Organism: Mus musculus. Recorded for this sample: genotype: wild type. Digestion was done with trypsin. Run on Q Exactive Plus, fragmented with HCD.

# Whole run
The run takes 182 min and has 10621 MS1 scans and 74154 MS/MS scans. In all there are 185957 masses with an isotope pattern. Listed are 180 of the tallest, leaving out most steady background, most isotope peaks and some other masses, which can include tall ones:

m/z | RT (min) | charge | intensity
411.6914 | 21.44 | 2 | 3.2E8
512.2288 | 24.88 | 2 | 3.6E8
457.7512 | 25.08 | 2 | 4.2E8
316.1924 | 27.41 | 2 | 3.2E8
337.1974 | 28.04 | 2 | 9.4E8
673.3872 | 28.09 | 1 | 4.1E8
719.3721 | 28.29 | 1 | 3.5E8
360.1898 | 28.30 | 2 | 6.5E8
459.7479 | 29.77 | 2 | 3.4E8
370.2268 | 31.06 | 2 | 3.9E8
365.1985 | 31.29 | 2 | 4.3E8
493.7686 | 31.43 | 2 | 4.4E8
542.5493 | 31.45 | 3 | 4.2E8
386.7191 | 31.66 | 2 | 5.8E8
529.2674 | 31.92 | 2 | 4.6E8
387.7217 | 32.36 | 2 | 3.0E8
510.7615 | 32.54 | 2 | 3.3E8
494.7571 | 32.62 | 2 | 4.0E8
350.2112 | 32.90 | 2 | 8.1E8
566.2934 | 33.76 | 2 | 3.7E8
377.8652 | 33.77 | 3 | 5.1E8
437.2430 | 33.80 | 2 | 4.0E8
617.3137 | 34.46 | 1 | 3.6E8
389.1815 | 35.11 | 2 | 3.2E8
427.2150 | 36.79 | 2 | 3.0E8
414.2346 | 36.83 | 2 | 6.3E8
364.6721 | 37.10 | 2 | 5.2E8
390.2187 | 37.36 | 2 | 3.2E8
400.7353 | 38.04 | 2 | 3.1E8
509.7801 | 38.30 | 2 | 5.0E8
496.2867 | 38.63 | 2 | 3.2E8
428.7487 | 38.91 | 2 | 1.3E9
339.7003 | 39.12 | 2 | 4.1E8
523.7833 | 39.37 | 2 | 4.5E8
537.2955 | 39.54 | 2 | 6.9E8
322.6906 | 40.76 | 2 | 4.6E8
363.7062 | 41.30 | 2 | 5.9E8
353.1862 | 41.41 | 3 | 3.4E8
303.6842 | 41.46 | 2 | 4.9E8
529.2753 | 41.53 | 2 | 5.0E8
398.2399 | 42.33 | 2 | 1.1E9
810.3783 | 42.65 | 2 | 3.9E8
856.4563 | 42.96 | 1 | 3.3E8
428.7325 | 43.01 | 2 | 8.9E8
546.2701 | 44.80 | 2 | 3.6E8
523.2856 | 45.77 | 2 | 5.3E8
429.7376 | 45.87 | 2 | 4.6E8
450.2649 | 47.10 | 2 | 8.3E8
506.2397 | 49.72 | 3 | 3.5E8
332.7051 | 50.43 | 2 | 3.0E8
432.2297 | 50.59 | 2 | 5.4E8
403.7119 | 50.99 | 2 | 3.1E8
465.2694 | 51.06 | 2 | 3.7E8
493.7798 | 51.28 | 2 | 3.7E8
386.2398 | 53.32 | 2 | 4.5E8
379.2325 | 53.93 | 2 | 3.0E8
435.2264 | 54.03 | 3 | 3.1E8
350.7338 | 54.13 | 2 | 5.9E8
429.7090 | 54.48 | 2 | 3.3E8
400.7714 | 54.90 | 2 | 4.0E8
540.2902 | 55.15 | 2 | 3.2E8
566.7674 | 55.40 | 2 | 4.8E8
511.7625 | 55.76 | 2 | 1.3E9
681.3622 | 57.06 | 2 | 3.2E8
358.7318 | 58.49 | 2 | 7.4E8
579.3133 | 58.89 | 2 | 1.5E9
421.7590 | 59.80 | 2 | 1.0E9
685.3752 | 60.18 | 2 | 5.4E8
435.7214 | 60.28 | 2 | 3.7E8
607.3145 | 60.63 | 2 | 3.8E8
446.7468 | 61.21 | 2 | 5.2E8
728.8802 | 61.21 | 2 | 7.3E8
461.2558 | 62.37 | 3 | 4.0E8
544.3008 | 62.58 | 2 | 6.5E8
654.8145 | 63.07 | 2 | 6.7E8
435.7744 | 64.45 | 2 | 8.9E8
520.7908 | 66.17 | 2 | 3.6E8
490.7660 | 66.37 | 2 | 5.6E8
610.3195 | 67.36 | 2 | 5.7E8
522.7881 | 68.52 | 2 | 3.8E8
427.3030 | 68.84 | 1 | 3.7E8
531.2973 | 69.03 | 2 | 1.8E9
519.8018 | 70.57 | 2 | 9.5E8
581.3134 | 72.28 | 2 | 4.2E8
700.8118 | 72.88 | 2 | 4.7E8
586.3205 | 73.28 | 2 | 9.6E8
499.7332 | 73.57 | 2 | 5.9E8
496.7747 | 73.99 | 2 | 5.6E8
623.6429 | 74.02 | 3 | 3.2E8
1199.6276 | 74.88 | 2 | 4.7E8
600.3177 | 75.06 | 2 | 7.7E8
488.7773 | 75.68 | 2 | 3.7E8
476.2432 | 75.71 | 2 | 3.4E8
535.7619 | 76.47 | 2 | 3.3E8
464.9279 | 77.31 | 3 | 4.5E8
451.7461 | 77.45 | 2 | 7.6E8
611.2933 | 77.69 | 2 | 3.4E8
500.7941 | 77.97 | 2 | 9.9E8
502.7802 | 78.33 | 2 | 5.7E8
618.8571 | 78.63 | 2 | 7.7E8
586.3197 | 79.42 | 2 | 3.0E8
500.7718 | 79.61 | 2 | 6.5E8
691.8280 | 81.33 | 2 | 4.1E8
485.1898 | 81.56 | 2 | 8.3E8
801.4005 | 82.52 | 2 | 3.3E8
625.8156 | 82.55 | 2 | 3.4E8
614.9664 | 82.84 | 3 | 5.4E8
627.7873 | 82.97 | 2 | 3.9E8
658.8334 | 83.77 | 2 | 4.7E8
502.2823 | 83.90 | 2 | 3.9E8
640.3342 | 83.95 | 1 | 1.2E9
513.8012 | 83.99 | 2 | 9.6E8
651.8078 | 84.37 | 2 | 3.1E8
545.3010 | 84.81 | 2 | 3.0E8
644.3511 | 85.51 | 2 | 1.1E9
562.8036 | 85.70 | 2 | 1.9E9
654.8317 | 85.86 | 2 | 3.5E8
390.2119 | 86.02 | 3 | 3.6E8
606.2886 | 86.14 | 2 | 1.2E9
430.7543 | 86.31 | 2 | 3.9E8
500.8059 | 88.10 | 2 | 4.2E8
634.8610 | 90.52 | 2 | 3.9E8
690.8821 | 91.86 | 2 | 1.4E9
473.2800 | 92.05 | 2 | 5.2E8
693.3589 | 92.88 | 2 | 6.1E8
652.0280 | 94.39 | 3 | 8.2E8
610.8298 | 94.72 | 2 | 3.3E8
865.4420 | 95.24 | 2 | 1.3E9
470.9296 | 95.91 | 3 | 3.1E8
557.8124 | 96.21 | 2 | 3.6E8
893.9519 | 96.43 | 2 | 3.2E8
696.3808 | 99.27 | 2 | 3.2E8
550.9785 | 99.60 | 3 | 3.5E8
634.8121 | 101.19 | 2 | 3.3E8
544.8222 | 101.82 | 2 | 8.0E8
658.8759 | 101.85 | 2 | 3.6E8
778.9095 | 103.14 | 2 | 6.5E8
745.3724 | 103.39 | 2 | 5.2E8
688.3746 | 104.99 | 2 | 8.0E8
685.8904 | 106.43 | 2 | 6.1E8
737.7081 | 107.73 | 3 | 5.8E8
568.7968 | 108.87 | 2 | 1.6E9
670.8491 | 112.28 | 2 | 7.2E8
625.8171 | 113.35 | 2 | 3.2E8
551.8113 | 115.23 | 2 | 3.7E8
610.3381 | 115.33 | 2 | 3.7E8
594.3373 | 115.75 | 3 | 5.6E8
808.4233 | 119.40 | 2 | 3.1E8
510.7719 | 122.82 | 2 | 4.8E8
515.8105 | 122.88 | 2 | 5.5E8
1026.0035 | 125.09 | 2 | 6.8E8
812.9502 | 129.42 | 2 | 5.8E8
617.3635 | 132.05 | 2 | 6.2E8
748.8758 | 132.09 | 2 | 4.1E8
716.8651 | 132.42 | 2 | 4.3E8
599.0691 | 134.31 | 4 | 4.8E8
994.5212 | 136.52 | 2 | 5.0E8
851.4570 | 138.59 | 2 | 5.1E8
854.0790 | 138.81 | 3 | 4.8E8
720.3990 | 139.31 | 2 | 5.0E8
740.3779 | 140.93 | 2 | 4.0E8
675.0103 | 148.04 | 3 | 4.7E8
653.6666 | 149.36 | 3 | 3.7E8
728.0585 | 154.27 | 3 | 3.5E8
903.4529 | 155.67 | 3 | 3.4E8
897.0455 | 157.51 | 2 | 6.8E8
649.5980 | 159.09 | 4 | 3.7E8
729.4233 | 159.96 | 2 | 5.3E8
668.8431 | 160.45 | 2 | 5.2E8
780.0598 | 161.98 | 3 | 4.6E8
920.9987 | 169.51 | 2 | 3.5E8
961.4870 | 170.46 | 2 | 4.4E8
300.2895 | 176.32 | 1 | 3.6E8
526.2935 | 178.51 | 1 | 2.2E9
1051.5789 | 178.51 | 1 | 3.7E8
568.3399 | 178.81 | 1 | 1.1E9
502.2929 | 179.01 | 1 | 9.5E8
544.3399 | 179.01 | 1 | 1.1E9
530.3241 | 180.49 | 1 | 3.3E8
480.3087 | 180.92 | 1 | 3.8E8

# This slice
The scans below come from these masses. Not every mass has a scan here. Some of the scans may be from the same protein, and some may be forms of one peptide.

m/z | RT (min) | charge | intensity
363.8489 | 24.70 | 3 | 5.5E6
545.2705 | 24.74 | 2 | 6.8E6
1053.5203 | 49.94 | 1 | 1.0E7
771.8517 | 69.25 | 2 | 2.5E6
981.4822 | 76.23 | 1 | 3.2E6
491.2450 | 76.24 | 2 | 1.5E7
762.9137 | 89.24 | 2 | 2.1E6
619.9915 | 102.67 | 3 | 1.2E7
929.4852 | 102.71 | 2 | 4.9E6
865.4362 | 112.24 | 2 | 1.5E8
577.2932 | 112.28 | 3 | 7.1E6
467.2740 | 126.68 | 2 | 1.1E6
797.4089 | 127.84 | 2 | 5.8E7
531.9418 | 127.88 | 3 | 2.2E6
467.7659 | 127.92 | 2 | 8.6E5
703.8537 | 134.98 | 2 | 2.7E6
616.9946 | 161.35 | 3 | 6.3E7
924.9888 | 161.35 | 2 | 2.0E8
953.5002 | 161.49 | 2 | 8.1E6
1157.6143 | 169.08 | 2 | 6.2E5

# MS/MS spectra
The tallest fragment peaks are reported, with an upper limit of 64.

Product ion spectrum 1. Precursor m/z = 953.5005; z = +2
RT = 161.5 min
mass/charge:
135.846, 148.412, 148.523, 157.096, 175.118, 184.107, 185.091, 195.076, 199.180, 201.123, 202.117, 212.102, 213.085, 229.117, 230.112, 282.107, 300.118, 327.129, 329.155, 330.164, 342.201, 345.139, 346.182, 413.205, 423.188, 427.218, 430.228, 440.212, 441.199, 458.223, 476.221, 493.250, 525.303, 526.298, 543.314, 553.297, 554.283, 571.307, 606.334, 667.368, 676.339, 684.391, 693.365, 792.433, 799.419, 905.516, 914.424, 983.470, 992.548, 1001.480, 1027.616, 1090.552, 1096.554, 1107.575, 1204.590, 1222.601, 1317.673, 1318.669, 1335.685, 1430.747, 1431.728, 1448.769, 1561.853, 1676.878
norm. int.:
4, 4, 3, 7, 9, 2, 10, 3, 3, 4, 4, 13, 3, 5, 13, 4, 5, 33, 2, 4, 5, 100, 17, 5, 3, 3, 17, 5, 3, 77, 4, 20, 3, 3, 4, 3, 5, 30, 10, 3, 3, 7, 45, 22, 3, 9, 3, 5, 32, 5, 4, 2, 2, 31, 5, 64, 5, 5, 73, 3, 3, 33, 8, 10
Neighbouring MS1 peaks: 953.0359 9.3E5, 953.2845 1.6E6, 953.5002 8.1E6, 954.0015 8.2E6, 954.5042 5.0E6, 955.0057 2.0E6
Identified fragments:
175.118  y1
346.182  y3
493.250  y4
606.334  y5
693.365  y6
792.433  y7
905.516  y8
992.548  y9
1107.575  y10
1222.601  y11
1335.685  y12
1448.769  y13
1561.853  y14
1676.878  y15
230.112  b2
345.139  b3
458.223  b4
571.307  b5
684.391  b6
799.419  b7
1001.480  b9
329.155  y3-NH3
476.221  y4-NH3
676.339  y6-NH3
1090.552  y10-NH3
1204.590  y11-H2O
1317.673  y12-H2O
1318.669  y12-NH3
1430.747  y13-H2O
212.102  b2-H2O
327.129  b3-H2O
440.212  b4-H2O
553.297  b5-H2O
983.470  b9-H2O
1096.554  b10-H2O
202.117  a2
430.228  a4
543.314  a5
201.123  int(SL)
229.117  int(DL)
330.164  int(TDL)
342.201  int(DLL)
Peptide call: [+57.0215]-ATDLLLDDSLVSLFGNR [about even]

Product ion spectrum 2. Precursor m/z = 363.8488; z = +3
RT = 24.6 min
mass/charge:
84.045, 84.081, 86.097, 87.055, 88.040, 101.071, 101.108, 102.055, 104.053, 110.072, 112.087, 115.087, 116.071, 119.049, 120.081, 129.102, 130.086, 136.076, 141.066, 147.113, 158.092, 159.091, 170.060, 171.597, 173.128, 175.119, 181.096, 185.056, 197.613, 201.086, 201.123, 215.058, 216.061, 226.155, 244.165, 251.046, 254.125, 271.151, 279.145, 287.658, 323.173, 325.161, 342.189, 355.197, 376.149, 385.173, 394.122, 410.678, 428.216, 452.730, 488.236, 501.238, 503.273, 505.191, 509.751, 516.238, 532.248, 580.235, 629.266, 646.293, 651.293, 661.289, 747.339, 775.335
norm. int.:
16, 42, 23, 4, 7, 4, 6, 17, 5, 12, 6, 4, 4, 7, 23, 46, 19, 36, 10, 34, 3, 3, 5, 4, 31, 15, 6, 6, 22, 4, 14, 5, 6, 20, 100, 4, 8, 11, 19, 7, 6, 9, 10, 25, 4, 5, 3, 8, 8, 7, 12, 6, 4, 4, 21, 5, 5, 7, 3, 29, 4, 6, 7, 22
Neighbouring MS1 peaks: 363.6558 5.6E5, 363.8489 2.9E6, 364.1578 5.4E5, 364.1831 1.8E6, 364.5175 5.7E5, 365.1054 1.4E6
Identified fragments:
147.113  y1
244.165  y2
488.236  y4
651.293  y5
452.730  y7^2+
509.751  y8^2+
342.189  b3
171.597  b3^2+
129.102  y1-H2O
130.086  y1-NH3
226.155  y2-H2O
355.197  y3-H2O
501.238  y8-NH3^2+
325.161  b3-NH3
158.092  a2
376.149  int(PYD)
505.191  int(PYDE)
532.248  int(RPYD)
84.045  imm E-H2O
84.081  imm K-NH3
87.055  imm N
88.040  imm D
101.108  imm K
102.055  imm E
112.087  imm R-NH3
136.076  imm Y
Peptide call: ANRPYDEPK [almost certain]

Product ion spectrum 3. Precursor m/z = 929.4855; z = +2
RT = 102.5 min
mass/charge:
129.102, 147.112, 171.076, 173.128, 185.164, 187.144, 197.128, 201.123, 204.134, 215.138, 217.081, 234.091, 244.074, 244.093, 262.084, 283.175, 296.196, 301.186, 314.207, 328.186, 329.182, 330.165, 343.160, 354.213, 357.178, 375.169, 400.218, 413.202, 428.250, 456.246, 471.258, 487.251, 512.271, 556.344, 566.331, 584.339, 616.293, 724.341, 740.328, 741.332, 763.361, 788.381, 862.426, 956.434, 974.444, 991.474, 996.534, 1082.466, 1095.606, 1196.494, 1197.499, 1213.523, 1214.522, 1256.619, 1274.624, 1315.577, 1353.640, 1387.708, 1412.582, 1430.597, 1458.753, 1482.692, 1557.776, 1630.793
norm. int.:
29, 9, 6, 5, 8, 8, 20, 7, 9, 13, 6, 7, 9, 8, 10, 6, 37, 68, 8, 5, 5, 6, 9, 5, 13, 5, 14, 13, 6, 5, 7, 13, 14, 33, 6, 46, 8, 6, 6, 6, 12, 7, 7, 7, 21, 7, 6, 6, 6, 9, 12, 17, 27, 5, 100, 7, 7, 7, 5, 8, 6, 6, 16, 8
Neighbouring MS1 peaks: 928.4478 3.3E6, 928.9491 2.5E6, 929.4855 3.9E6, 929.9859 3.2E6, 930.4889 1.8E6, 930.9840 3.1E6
Identified fragments:
147.112  y1
204.134  y2
301.186  y3
487.251  y5
616.293  y6
763.361  y7
862.426  y8
991.474  y9
1274.624  y12
1387.708  y13
1458.753  y14
1630.793  y16
400.218  b4
471.258  b5
584.339  b6
996.534  b10
1095.606  b11
1557.776  b15
129.102  y1-H2O
283.175  y3-H2O
413.202  y4-NH3
974.444  y9-NH3
1256.619  y12-H2O
566.331  b6-H2O
556.344  a6
244.093  int(GDA)
328.186  int(VEV)
343.160  int(VGDA)
357.178  int(GDAI)
512.271  int(PSVEV)
Peptide call: KVGDAIPSVEVFEGEPGK [almost certain]

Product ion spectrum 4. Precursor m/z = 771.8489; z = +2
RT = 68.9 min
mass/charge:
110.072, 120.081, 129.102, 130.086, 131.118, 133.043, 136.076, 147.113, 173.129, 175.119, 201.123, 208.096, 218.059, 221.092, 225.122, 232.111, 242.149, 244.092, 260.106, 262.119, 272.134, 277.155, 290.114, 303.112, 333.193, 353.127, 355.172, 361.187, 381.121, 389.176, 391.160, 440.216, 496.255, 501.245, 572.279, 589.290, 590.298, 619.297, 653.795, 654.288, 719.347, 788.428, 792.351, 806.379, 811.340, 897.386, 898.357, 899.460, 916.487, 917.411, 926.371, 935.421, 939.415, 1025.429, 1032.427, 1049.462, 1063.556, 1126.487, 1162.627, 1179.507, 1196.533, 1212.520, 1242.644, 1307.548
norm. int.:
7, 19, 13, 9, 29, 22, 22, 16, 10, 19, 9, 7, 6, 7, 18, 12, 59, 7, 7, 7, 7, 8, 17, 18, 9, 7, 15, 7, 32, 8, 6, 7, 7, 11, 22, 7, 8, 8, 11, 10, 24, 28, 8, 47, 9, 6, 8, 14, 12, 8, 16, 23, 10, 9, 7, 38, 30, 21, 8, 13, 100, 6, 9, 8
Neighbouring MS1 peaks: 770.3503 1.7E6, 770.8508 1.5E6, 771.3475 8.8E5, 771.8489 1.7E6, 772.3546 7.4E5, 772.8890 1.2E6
Identified fragments:
147.113  y1
811.340  y7
926.371  y8
1025.429  y9
1126.487  y10
303.112  b3
129.102  y1-H2O
130.086  y1-NH3
133.043  imm C(cam)
Peptide call: MGNITVDSSC[+57.0215]GC[+57.0215]LK with an M+1 precursor [highly likely]

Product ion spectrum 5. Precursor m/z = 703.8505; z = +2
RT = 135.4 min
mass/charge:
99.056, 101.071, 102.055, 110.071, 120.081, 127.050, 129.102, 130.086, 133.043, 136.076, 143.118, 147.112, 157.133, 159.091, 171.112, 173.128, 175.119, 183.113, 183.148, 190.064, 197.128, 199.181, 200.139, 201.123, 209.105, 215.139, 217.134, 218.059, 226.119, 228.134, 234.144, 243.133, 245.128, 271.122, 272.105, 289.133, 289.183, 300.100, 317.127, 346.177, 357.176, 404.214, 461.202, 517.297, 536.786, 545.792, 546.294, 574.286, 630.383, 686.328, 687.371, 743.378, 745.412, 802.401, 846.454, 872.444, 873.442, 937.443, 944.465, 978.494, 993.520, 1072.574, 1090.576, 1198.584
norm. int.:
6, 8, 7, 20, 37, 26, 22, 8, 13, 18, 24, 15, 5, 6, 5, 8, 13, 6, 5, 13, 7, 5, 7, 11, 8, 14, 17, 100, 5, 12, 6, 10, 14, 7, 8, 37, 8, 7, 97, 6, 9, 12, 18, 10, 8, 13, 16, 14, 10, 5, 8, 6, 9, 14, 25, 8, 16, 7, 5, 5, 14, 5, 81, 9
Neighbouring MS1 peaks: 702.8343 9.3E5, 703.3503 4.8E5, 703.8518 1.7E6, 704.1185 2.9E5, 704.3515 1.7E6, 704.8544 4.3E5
Identified fragments:
147.112  y1
289.183  y3
404.214  y4
517.297  y5
630.383  y6
745.412  y7
846.454  y8
993.520  y9
1090.576  y10
545.792  y10^2+
218.059  b2
317.127  b3
129.102  y1-H2O
130.086  y1-NH3
200.139  y2-H2O
201.123  y2-NH3
1072.574  y10-H2O
536.786  y10-H2O^2+
133.043  a1
190.064  a2
289.133  a3
197.128  int(VP)
217.134  int(PF-CO)
245.128  int(PF)
346.177  int(PFT)
461.202  int(PFTD)
574.286  int(PFTDL)
687.371  int(PFTDLL)
120.081  imm F
546.294  y10^2+ 13C
Peptide call: C[+57.0215]GVPFTDLLDAAK [almost certain]

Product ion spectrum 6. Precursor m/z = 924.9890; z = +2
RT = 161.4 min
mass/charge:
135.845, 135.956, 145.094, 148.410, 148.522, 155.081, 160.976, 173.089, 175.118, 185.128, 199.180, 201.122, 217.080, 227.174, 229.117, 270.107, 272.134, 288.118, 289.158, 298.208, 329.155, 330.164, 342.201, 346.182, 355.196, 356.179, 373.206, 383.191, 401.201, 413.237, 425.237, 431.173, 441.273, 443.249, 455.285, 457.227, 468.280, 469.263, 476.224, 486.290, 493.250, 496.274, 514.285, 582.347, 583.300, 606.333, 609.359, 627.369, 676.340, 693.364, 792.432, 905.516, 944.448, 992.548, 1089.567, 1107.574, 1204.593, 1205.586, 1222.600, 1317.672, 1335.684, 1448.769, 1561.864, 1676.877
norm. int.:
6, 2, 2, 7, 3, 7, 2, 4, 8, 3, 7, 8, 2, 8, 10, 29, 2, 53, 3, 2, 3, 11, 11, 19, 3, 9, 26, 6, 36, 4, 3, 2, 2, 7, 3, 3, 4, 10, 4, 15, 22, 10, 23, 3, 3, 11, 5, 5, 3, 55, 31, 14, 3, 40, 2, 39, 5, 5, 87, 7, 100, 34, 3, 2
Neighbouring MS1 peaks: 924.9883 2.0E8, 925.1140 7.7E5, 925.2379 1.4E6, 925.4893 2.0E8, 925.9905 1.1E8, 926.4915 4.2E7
Identified fragments:
175.118  y1
289.158  y2
346.182  y3
493.250  y4
606.333  y5
693.364  y6
792.432  y7
905.516  y8
992.548  y9
1107.574  y10
1222.600  y11
1335.684  y12
1448.769  y13
1561.864  y14
1676.877  y15
173.089  b2
288.118  b3
401.201  b4
514.285  b5
627.369  b6
944.448  b9
272.134  y2-NH3
329.155  y3-NH3
476.224  y4-NH3
676.340  y6-NH3
1089.567  y10-H2O
1204.593  y11-H2O
1317.672  y12-H2O
155.081  b2-H2O
270.107  b3-H2O
383.191  b4-H2O
496.274  b5-H2O
609.359  b6-H2O
373.206  a4
486.290  a5
199.180  int(LL-CO)
201.122  int(SL)
217.080  int(TD)
227.174  int(LL)
229.117  int(DL)
330.164  int(TDL)
342.201  int(DLL)
431.173  int(LDDS)
443.249  int(TDLL)
455.285  int(DLLL)
457.227  int(LLDD)
1205.586  y11-H2O 13C
Peptide call: ATDLLLDDSLVSLFGNR [almost certain]

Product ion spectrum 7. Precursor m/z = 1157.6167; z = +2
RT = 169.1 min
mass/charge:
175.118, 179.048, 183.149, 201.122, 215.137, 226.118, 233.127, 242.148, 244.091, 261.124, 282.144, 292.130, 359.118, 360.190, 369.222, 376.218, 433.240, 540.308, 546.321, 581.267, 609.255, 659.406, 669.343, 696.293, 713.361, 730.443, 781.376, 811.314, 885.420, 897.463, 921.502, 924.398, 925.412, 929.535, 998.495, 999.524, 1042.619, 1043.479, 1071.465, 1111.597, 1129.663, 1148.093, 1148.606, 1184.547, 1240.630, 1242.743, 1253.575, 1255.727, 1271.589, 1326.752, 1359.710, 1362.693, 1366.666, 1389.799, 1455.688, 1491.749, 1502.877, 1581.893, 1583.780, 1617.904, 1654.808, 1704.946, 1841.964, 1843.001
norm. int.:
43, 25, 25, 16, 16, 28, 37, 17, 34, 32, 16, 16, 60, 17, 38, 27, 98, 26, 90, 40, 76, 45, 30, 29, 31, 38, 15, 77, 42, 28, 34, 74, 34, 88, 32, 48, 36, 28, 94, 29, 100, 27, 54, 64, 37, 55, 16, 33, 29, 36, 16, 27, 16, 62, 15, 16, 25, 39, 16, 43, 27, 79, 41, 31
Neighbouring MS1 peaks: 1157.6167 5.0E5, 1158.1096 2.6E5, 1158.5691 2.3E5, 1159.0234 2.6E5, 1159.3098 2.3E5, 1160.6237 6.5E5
Identified fragments:
376.218  y4
433.240  y5
546.321  y6
659.406  y7
730.443  y8
929.535  y10
1042.619  y11
1129.663  y12
1242.743  y13
1389.799  y14
1502.877  y15
1617.904  y16
1704.946  y17
921.502  y18^2+
244.091  b3
359.118  b4
609.255  b6
696.293  b7
811.314  b8
924.398  b9
1071.465  b10
1184.547  b11
1271.589  b12
1455.688  b14
1583.780  b15
1654.808  b16
201.122  y2-NH3
1253.575  b12-H2O
1366.666  b13-H2O
581.267  a6
1043.479  a10
1148.093  precursor-H2O^2+
1148.606  precursor-NH3^2+
Peptide call: DGADIHSDLFISIAQAILGGTAK with an M+1 precursor [almost certain]

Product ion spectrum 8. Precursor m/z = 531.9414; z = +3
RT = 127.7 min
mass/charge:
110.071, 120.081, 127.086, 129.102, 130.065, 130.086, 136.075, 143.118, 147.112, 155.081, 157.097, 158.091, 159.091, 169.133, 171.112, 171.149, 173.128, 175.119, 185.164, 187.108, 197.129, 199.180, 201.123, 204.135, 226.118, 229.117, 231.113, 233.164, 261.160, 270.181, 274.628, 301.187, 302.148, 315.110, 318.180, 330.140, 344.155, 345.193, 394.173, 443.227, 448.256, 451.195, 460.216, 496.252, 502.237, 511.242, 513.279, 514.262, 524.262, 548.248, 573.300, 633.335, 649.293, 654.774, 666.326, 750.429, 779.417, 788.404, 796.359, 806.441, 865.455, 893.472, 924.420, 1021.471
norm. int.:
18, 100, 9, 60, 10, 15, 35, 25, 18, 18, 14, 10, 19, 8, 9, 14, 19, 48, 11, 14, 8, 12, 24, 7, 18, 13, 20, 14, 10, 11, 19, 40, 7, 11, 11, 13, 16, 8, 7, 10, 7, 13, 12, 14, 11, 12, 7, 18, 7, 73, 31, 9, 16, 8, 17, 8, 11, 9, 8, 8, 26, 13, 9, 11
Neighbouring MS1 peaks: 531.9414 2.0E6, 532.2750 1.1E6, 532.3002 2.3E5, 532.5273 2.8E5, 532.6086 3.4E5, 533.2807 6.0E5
Identified fragments:
147.112  y1
394.173  y3
451.195  y4
548.248  y5
274.628  y5^2+
649.293  y6
796.359  y7
924.420  y9
1021.471  y10
511.242  y10^2+
157.097  b2
270.181  b3
130.086  y1-NH3
502.237  y10-H2O^2+
129.102  a2
226.118  int(PGA)
315.110  int(PGC[+57.0215])
318.180  int(LFG)
120.081  imm F
Peptide call: GVLFGVPGAFTPGC[+57.0215]SK [almost certain]

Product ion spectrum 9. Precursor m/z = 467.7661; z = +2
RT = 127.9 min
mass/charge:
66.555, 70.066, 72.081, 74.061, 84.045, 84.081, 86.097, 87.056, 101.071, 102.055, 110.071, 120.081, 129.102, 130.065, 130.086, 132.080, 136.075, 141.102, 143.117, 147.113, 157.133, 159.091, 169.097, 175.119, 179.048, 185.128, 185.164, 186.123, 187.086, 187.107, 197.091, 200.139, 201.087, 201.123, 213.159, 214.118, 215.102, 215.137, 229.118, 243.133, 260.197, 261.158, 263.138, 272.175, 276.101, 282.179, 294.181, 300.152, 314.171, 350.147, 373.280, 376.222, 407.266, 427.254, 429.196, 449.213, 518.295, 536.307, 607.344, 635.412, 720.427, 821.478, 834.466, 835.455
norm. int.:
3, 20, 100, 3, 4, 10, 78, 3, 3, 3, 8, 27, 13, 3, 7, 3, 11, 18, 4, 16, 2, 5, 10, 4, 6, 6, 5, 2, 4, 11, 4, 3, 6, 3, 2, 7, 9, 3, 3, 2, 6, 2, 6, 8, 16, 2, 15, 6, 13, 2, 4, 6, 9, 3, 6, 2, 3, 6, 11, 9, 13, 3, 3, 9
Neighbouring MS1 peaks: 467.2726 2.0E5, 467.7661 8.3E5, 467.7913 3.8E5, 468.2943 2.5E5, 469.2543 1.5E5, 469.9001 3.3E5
Identified fragments:
147.113  y1
294.181  y2
407.266  y3
536.307  y4
607.344  y5
720.427  y6
835.455  y7
215.102  b2
129.102  y1-H2O
130.086  y1-NH3
518.295  y4-H2O
197.091  b2-H2O
187.107  a2
157.133  int(LA-CO)
185.128  int(LA)
201.087  int(AE)
201.123  int(N[+0.9840]L-CO)
215.137  int(EL-CO)
229.118  int(N[+0.9840]L)
243.133  int(EL)
261.158  int(LF)
300.152  int(N[+0.9840]LA)
314.171  int(LAE)
427.254  int(LAEL)
429.196  int(N[+0.9840]LAE)
72.081  imm V
84.045  imm E-H2O
84.081  imm K-NH3
86.097  imm L/I
102.055  imm E
120.081  imm F
Peptide call: VN[+0.9840]LAELFK [almost certain]

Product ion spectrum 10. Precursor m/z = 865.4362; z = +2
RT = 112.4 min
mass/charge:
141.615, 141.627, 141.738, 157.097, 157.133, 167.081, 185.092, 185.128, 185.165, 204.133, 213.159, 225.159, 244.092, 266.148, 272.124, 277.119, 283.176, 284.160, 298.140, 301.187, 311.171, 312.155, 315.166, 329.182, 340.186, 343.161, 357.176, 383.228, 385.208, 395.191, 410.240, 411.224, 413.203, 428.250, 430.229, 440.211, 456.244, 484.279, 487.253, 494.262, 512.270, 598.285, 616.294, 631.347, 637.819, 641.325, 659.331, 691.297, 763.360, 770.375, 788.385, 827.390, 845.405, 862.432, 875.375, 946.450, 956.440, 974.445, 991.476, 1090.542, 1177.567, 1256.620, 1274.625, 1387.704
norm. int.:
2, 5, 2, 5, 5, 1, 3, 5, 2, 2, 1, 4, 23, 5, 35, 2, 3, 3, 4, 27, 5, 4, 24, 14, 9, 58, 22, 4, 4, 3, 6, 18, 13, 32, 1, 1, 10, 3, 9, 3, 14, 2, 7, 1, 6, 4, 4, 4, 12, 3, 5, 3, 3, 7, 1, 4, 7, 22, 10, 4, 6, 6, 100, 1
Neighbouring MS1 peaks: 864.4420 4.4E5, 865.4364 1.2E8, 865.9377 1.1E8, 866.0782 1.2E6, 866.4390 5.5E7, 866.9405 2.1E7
Against scan 3, the neutral mass is about 128.10 Da lighter. The peaks in common include that scan's y3, y5, y6, y7, y8, y9, y12 and y13. Moved by the same mass: that scan's b4 to 272.124 (b3 here), b5 to 343.161 (b4 here), b6 to 456.244 (b5 here).
Identified fragments:
204.133  y2
301.187  y3
430.229  y4
487.253  y5
616.294  y6
763.360  y7
862.432  y8
991.476  y9
1090.542  y10
1177.567  y11
1274.625  y12
637.819  y12^2+
1387.704  y13
157.097  b2
272.124  b3
343.161  b4
456.244  b5
283.176  y3-H2O
284.160  y3-NH3
413.203  y4-NH3
598.285  y6-H2O
845.405  y8-NH3
974.445  y9-NH3
1256.620  y12-H2O
315.166  a4
428.250  a5
157.133  int(AI-CO)
167.081  int(PS-H2O)
185.092  int(PS)
185.128  int(AI)
244.092  int(GDA)
277.119  int(FE)
357.176  int(GDAI)
512.270  int(PSVEV)
Peptide call: VGDAIPSVEVFEGEPGK [almost certain]

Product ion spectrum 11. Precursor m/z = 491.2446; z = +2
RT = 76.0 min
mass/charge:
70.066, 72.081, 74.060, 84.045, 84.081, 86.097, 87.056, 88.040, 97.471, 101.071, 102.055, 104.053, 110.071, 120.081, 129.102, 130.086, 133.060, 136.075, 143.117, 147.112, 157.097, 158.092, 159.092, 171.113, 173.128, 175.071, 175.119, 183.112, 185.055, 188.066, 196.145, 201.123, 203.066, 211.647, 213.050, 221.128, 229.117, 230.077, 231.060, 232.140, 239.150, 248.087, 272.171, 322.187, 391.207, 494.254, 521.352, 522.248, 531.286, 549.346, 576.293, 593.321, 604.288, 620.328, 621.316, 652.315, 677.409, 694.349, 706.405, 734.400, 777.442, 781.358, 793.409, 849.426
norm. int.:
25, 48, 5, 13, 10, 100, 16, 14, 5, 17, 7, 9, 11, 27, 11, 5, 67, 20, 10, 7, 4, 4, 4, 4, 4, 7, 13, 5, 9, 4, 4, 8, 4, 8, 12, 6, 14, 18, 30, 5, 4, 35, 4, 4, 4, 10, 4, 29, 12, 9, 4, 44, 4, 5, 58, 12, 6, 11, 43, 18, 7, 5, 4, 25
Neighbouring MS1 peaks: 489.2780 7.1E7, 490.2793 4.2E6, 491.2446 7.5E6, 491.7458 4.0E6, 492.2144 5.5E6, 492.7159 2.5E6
Identified fragments:
133.060  y1
248.087  y2
391.207  b3
522.248  b4
621.316  b5
734.400  b6
849.426  b7
230.077  y2-H2O
231.060  y2-NH3
604.288  b5-NH3
494.254  a4
593.321  a5
706.405  a6
201.123  int(ID-CO)
229.117  int(ID)
72.081  imm V
86.097  imm L/I
87.056  imm N
88.040  imm D
104.053  imm M
120.081  imm F
Peptide call: RFSMVIDN [almost certain]

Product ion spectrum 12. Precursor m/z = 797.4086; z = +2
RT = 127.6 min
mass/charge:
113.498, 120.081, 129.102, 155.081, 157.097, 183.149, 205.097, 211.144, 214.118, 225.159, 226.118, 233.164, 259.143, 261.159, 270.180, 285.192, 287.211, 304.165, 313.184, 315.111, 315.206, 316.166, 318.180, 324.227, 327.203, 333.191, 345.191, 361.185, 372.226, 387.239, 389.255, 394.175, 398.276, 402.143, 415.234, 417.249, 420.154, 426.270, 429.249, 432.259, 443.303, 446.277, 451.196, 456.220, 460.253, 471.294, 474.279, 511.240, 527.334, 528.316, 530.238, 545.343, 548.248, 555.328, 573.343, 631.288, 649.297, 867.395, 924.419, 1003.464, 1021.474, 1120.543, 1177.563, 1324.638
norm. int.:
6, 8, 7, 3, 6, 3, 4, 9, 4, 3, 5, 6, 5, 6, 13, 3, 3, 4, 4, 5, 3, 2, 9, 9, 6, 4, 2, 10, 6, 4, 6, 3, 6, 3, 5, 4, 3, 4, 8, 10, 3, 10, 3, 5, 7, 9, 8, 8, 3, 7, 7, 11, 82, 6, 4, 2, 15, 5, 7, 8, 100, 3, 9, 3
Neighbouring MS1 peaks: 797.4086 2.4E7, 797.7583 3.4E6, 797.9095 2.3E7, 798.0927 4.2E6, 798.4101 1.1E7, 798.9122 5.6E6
Same neutral mass as scan 8, at another charge and at about the same time. The peaks in common include that scan's b3, y3, y4, y5, y6, y9, y10 and y10^2+.
Identified fragments:
394.175  y3
451.196  y4
548.248  y5
649.297  y6
867.395  y8
924.419  y9
1021.474  y10
511.240  y10^2+
1120.543  y11
1177.563  y12
1324.638  y13
157.097  b2
270.180  b3
417.249  b4
573.343  b6
530.238  y5-H2O
631.288  y6-H2O
1003.464  y10-H2O
555.328  b6-H2O
129.102  a2
389.255  a4
545.343  a6
155.081  int(PG)
205.097  int(FG)
226.118  int(PGA)
233.164  int(LF-CO)
261.159  int(LF)
304.165  int(FGV)
315.111  int(PGC[+57.0215])
318.180  int(LFG)
402.143  int(PGC[+57.0215]S)
120.081  imm F
Peptide call: GVLFGVPGAFTPGC[+57.0215]SK [almost certain]

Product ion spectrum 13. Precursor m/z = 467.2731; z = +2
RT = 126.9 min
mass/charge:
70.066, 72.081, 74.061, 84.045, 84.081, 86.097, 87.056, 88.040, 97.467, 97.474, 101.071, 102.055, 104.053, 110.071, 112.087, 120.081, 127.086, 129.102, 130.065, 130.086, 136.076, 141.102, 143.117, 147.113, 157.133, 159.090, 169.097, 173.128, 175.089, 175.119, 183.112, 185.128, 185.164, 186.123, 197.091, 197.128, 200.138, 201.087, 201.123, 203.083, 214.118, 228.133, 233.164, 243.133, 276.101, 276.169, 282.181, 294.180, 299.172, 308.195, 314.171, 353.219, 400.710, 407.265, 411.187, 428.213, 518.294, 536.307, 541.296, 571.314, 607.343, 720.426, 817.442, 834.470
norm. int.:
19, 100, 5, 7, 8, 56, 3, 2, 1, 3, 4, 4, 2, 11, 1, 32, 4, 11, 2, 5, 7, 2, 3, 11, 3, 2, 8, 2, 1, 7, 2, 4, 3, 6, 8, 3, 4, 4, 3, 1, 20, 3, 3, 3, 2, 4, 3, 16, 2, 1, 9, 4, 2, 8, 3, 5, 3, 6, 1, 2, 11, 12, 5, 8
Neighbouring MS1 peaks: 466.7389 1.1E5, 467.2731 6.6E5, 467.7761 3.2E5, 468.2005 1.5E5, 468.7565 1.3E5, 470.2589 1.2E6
Relative to scan 9, this peptide measures about 0.99 Da lighter. Recurring here: scan 9's y1, y2, y3, y4, y5 and y6. Shifted by that mass: scan 9's b2 to 214.118, y7 to 834.470.
Identified fragments:
147.113  y1
294.180  y2
407.265  y3
536.307  y4
607.343  y5
720.426  y6
834.470  y7
214.118  b2
129.102  y1-H2O
130.086  y1-NH3
276.169  y2-H2O
518.294  y4-H2O
817.442  y7-NH3
197.091  b2-NH3
186.123  a2
157.133  int(LA-CO)
185.128  int(LA)
200.138  int(NL-CO)
201.087  int(AE)
228.133  int(NL)
243.133  int(EL)
299.172  int(NLA)
314.171  int(LAE)
428.213  int(NLAE)
72.081  imm V
84.045  imm E-H2O
84.081  imm K-NH3
86.097  imm L/I
87.056  imm N
102.055  imm E
120.081  imm F
Peptide call: VNLAELFK [almost certain]

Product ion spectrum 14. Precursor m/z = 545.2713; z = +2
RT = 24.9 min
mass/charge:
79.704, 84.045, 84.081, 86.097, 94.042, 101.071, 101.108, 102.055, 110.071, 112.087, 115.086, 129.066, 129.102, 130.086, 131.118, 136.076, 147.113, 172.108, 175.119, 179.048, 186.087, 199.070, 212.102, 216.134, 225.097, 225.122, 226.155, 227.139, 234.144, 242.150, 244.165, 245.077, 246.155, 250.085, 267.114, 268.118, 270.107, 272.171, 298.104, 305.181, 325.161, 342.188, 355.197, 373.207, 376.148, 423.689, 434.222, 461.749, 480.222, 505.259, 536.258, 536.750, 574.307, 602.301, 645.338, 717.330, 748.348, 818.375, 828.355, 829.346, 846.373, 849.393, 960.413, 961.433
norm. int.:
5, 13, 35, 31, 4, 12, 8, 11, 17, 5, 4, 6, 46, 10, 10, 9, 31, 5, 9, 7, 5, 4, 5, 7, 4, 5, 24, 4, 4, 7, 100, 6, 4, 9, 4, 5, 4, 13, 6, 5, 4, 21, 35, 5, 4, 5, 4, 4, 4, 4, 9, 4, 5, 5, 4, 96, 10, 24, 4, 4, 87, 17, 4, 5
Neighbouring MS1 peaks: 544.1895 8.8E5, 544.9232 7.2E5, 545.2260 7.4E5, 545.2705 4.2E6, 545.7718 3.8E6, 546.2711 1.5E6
Same neutral mass as scan 2, at another charge and at about the same time. Recurring here: scan 2's b3, y1 and y2.
Identified fragments:
147.113  y1
244.165  y2
373.207  y3
748.348  y6
186.087  b2
342.188  b3
602.301  b5
717.330  b6
846.373  b7
423.689  b7^2+
129.102  y1-H2O
130.086  y1-NH3
226.155  y2-H2O
227.139  y2-NH3
355.197  y3-H2O
325.161  b3-NH3
828.355  b7-H2O
829.346  b7-NH3
574.307  a5
818.375  a7
536.258  precursor-H2O^2+
536.750  precursor-NH3^2+
245.077  int(DE)
376.148  int(PYD)
84.045  imm E-H2O
84.081  imm K-NH3
101.108  imm K
102.055  imm E
112.087  imm R-NH3
136.076  imm Y
Peptide call: ANRPYDEPK [almost certain]

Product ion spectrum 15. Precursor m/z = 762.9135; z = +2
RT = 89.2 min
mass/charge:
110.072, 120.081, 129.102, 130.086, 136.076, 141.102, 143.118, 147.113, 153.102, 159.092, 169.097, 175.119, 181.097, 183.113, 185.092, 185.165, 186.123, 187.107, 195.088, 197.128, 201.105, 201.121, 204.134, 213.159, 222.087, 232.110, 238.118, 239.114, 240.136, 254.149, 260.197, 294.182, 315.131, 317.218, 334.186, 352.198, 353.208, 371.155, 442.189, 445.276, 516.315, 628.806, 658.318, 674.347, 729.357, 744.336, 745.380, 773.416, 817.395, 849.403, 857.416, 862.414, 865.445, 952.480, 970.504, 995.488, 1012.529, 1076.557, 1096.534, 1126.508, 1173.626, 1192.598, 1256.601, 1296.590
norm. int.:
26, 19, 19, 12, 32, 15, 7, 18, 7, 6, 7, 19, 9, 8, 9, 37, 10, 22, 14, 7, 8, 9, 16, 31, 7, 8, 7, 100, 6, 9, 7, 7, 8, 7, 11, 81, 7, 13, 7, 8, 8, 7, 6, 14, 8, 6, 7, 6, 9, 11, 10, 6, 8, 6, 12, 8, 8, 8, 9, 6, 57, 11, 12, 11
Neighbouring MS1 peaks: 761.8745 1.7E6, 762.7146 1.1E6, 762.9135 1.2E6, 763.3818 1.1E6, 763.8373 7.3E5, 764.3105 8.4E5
Identified fragments: -
Peptide call: not identified

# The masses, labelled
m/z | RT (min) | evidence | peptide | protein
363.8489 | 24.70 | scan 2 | ANRPYDEPK | Calb2
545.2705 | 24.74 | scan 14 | ANRPYDEPK | Calb2
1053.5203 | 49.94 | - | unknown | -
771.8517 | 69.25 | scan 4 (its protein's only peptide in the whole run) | MGNITVDSSC[+57.0215]GC[+57.0215]LK with an M+1 precursor | Fam185a (rests on one peptide)
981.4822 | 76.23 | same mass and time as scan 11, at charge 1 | RFSMVIDN | Prdx5
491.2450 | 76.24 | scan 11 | RFSMVIDN | Prdx5
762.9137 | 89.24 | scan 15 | unknown | -
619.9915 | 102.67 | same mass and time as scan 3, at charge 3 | KVGDAIPSVEVFEGEPGK | Prdx5
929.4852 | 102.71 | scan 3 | KVGDAIPSVEVFEGEPGK | Prdx5
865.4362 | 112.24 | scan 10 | VGDAIPSVEVFEGEPGK | Prdx5
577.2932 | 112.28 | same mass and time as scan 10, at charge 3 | VGDAIPSVEVFEGEPGK | Prdx5
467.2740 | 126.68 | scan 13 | VNLAELFK | Prdx5
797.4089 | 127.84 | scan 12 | GVLFGVPGAFTPGC[+57.0215]SK | Prdx5
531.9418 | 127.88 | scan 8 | GVLFGVPGAFTPGC[+57.0215]SK | Prdx5
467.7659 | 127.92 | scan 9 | VN[+0.9840]LAELFK | Prdx5
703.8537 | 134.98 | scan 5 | C[+57.0215]GVPFTDLLDAAK | Ampd2
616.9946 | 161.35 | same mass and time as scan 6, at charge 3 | ATDLLLDDSLVSLFGNR | Prdx5
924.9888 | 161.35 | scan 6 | ATDLLLDDSLVSLFGNR | Prdx5
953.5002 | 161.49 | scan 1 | [+57.0215]-ATDLLLDDSLVSLFGNR (uncertain) | Prdx5, if the peptide is right
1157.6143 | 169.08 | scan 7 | DGADIHSDLFISIAQAILGGTAK with an M+1 precursor | Dnaja3

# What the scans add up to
- Scans 3, 6, 8, 9, 10, 11, 12 and 13: 6 peptides of Peroxiredoxin-5, mitochondrial (Prdx5, P99029). These scans cover residues 53-70, 72-79, 83-98, 156-172 and 176-183 of its 210 residues. Scan 1 may belong here too.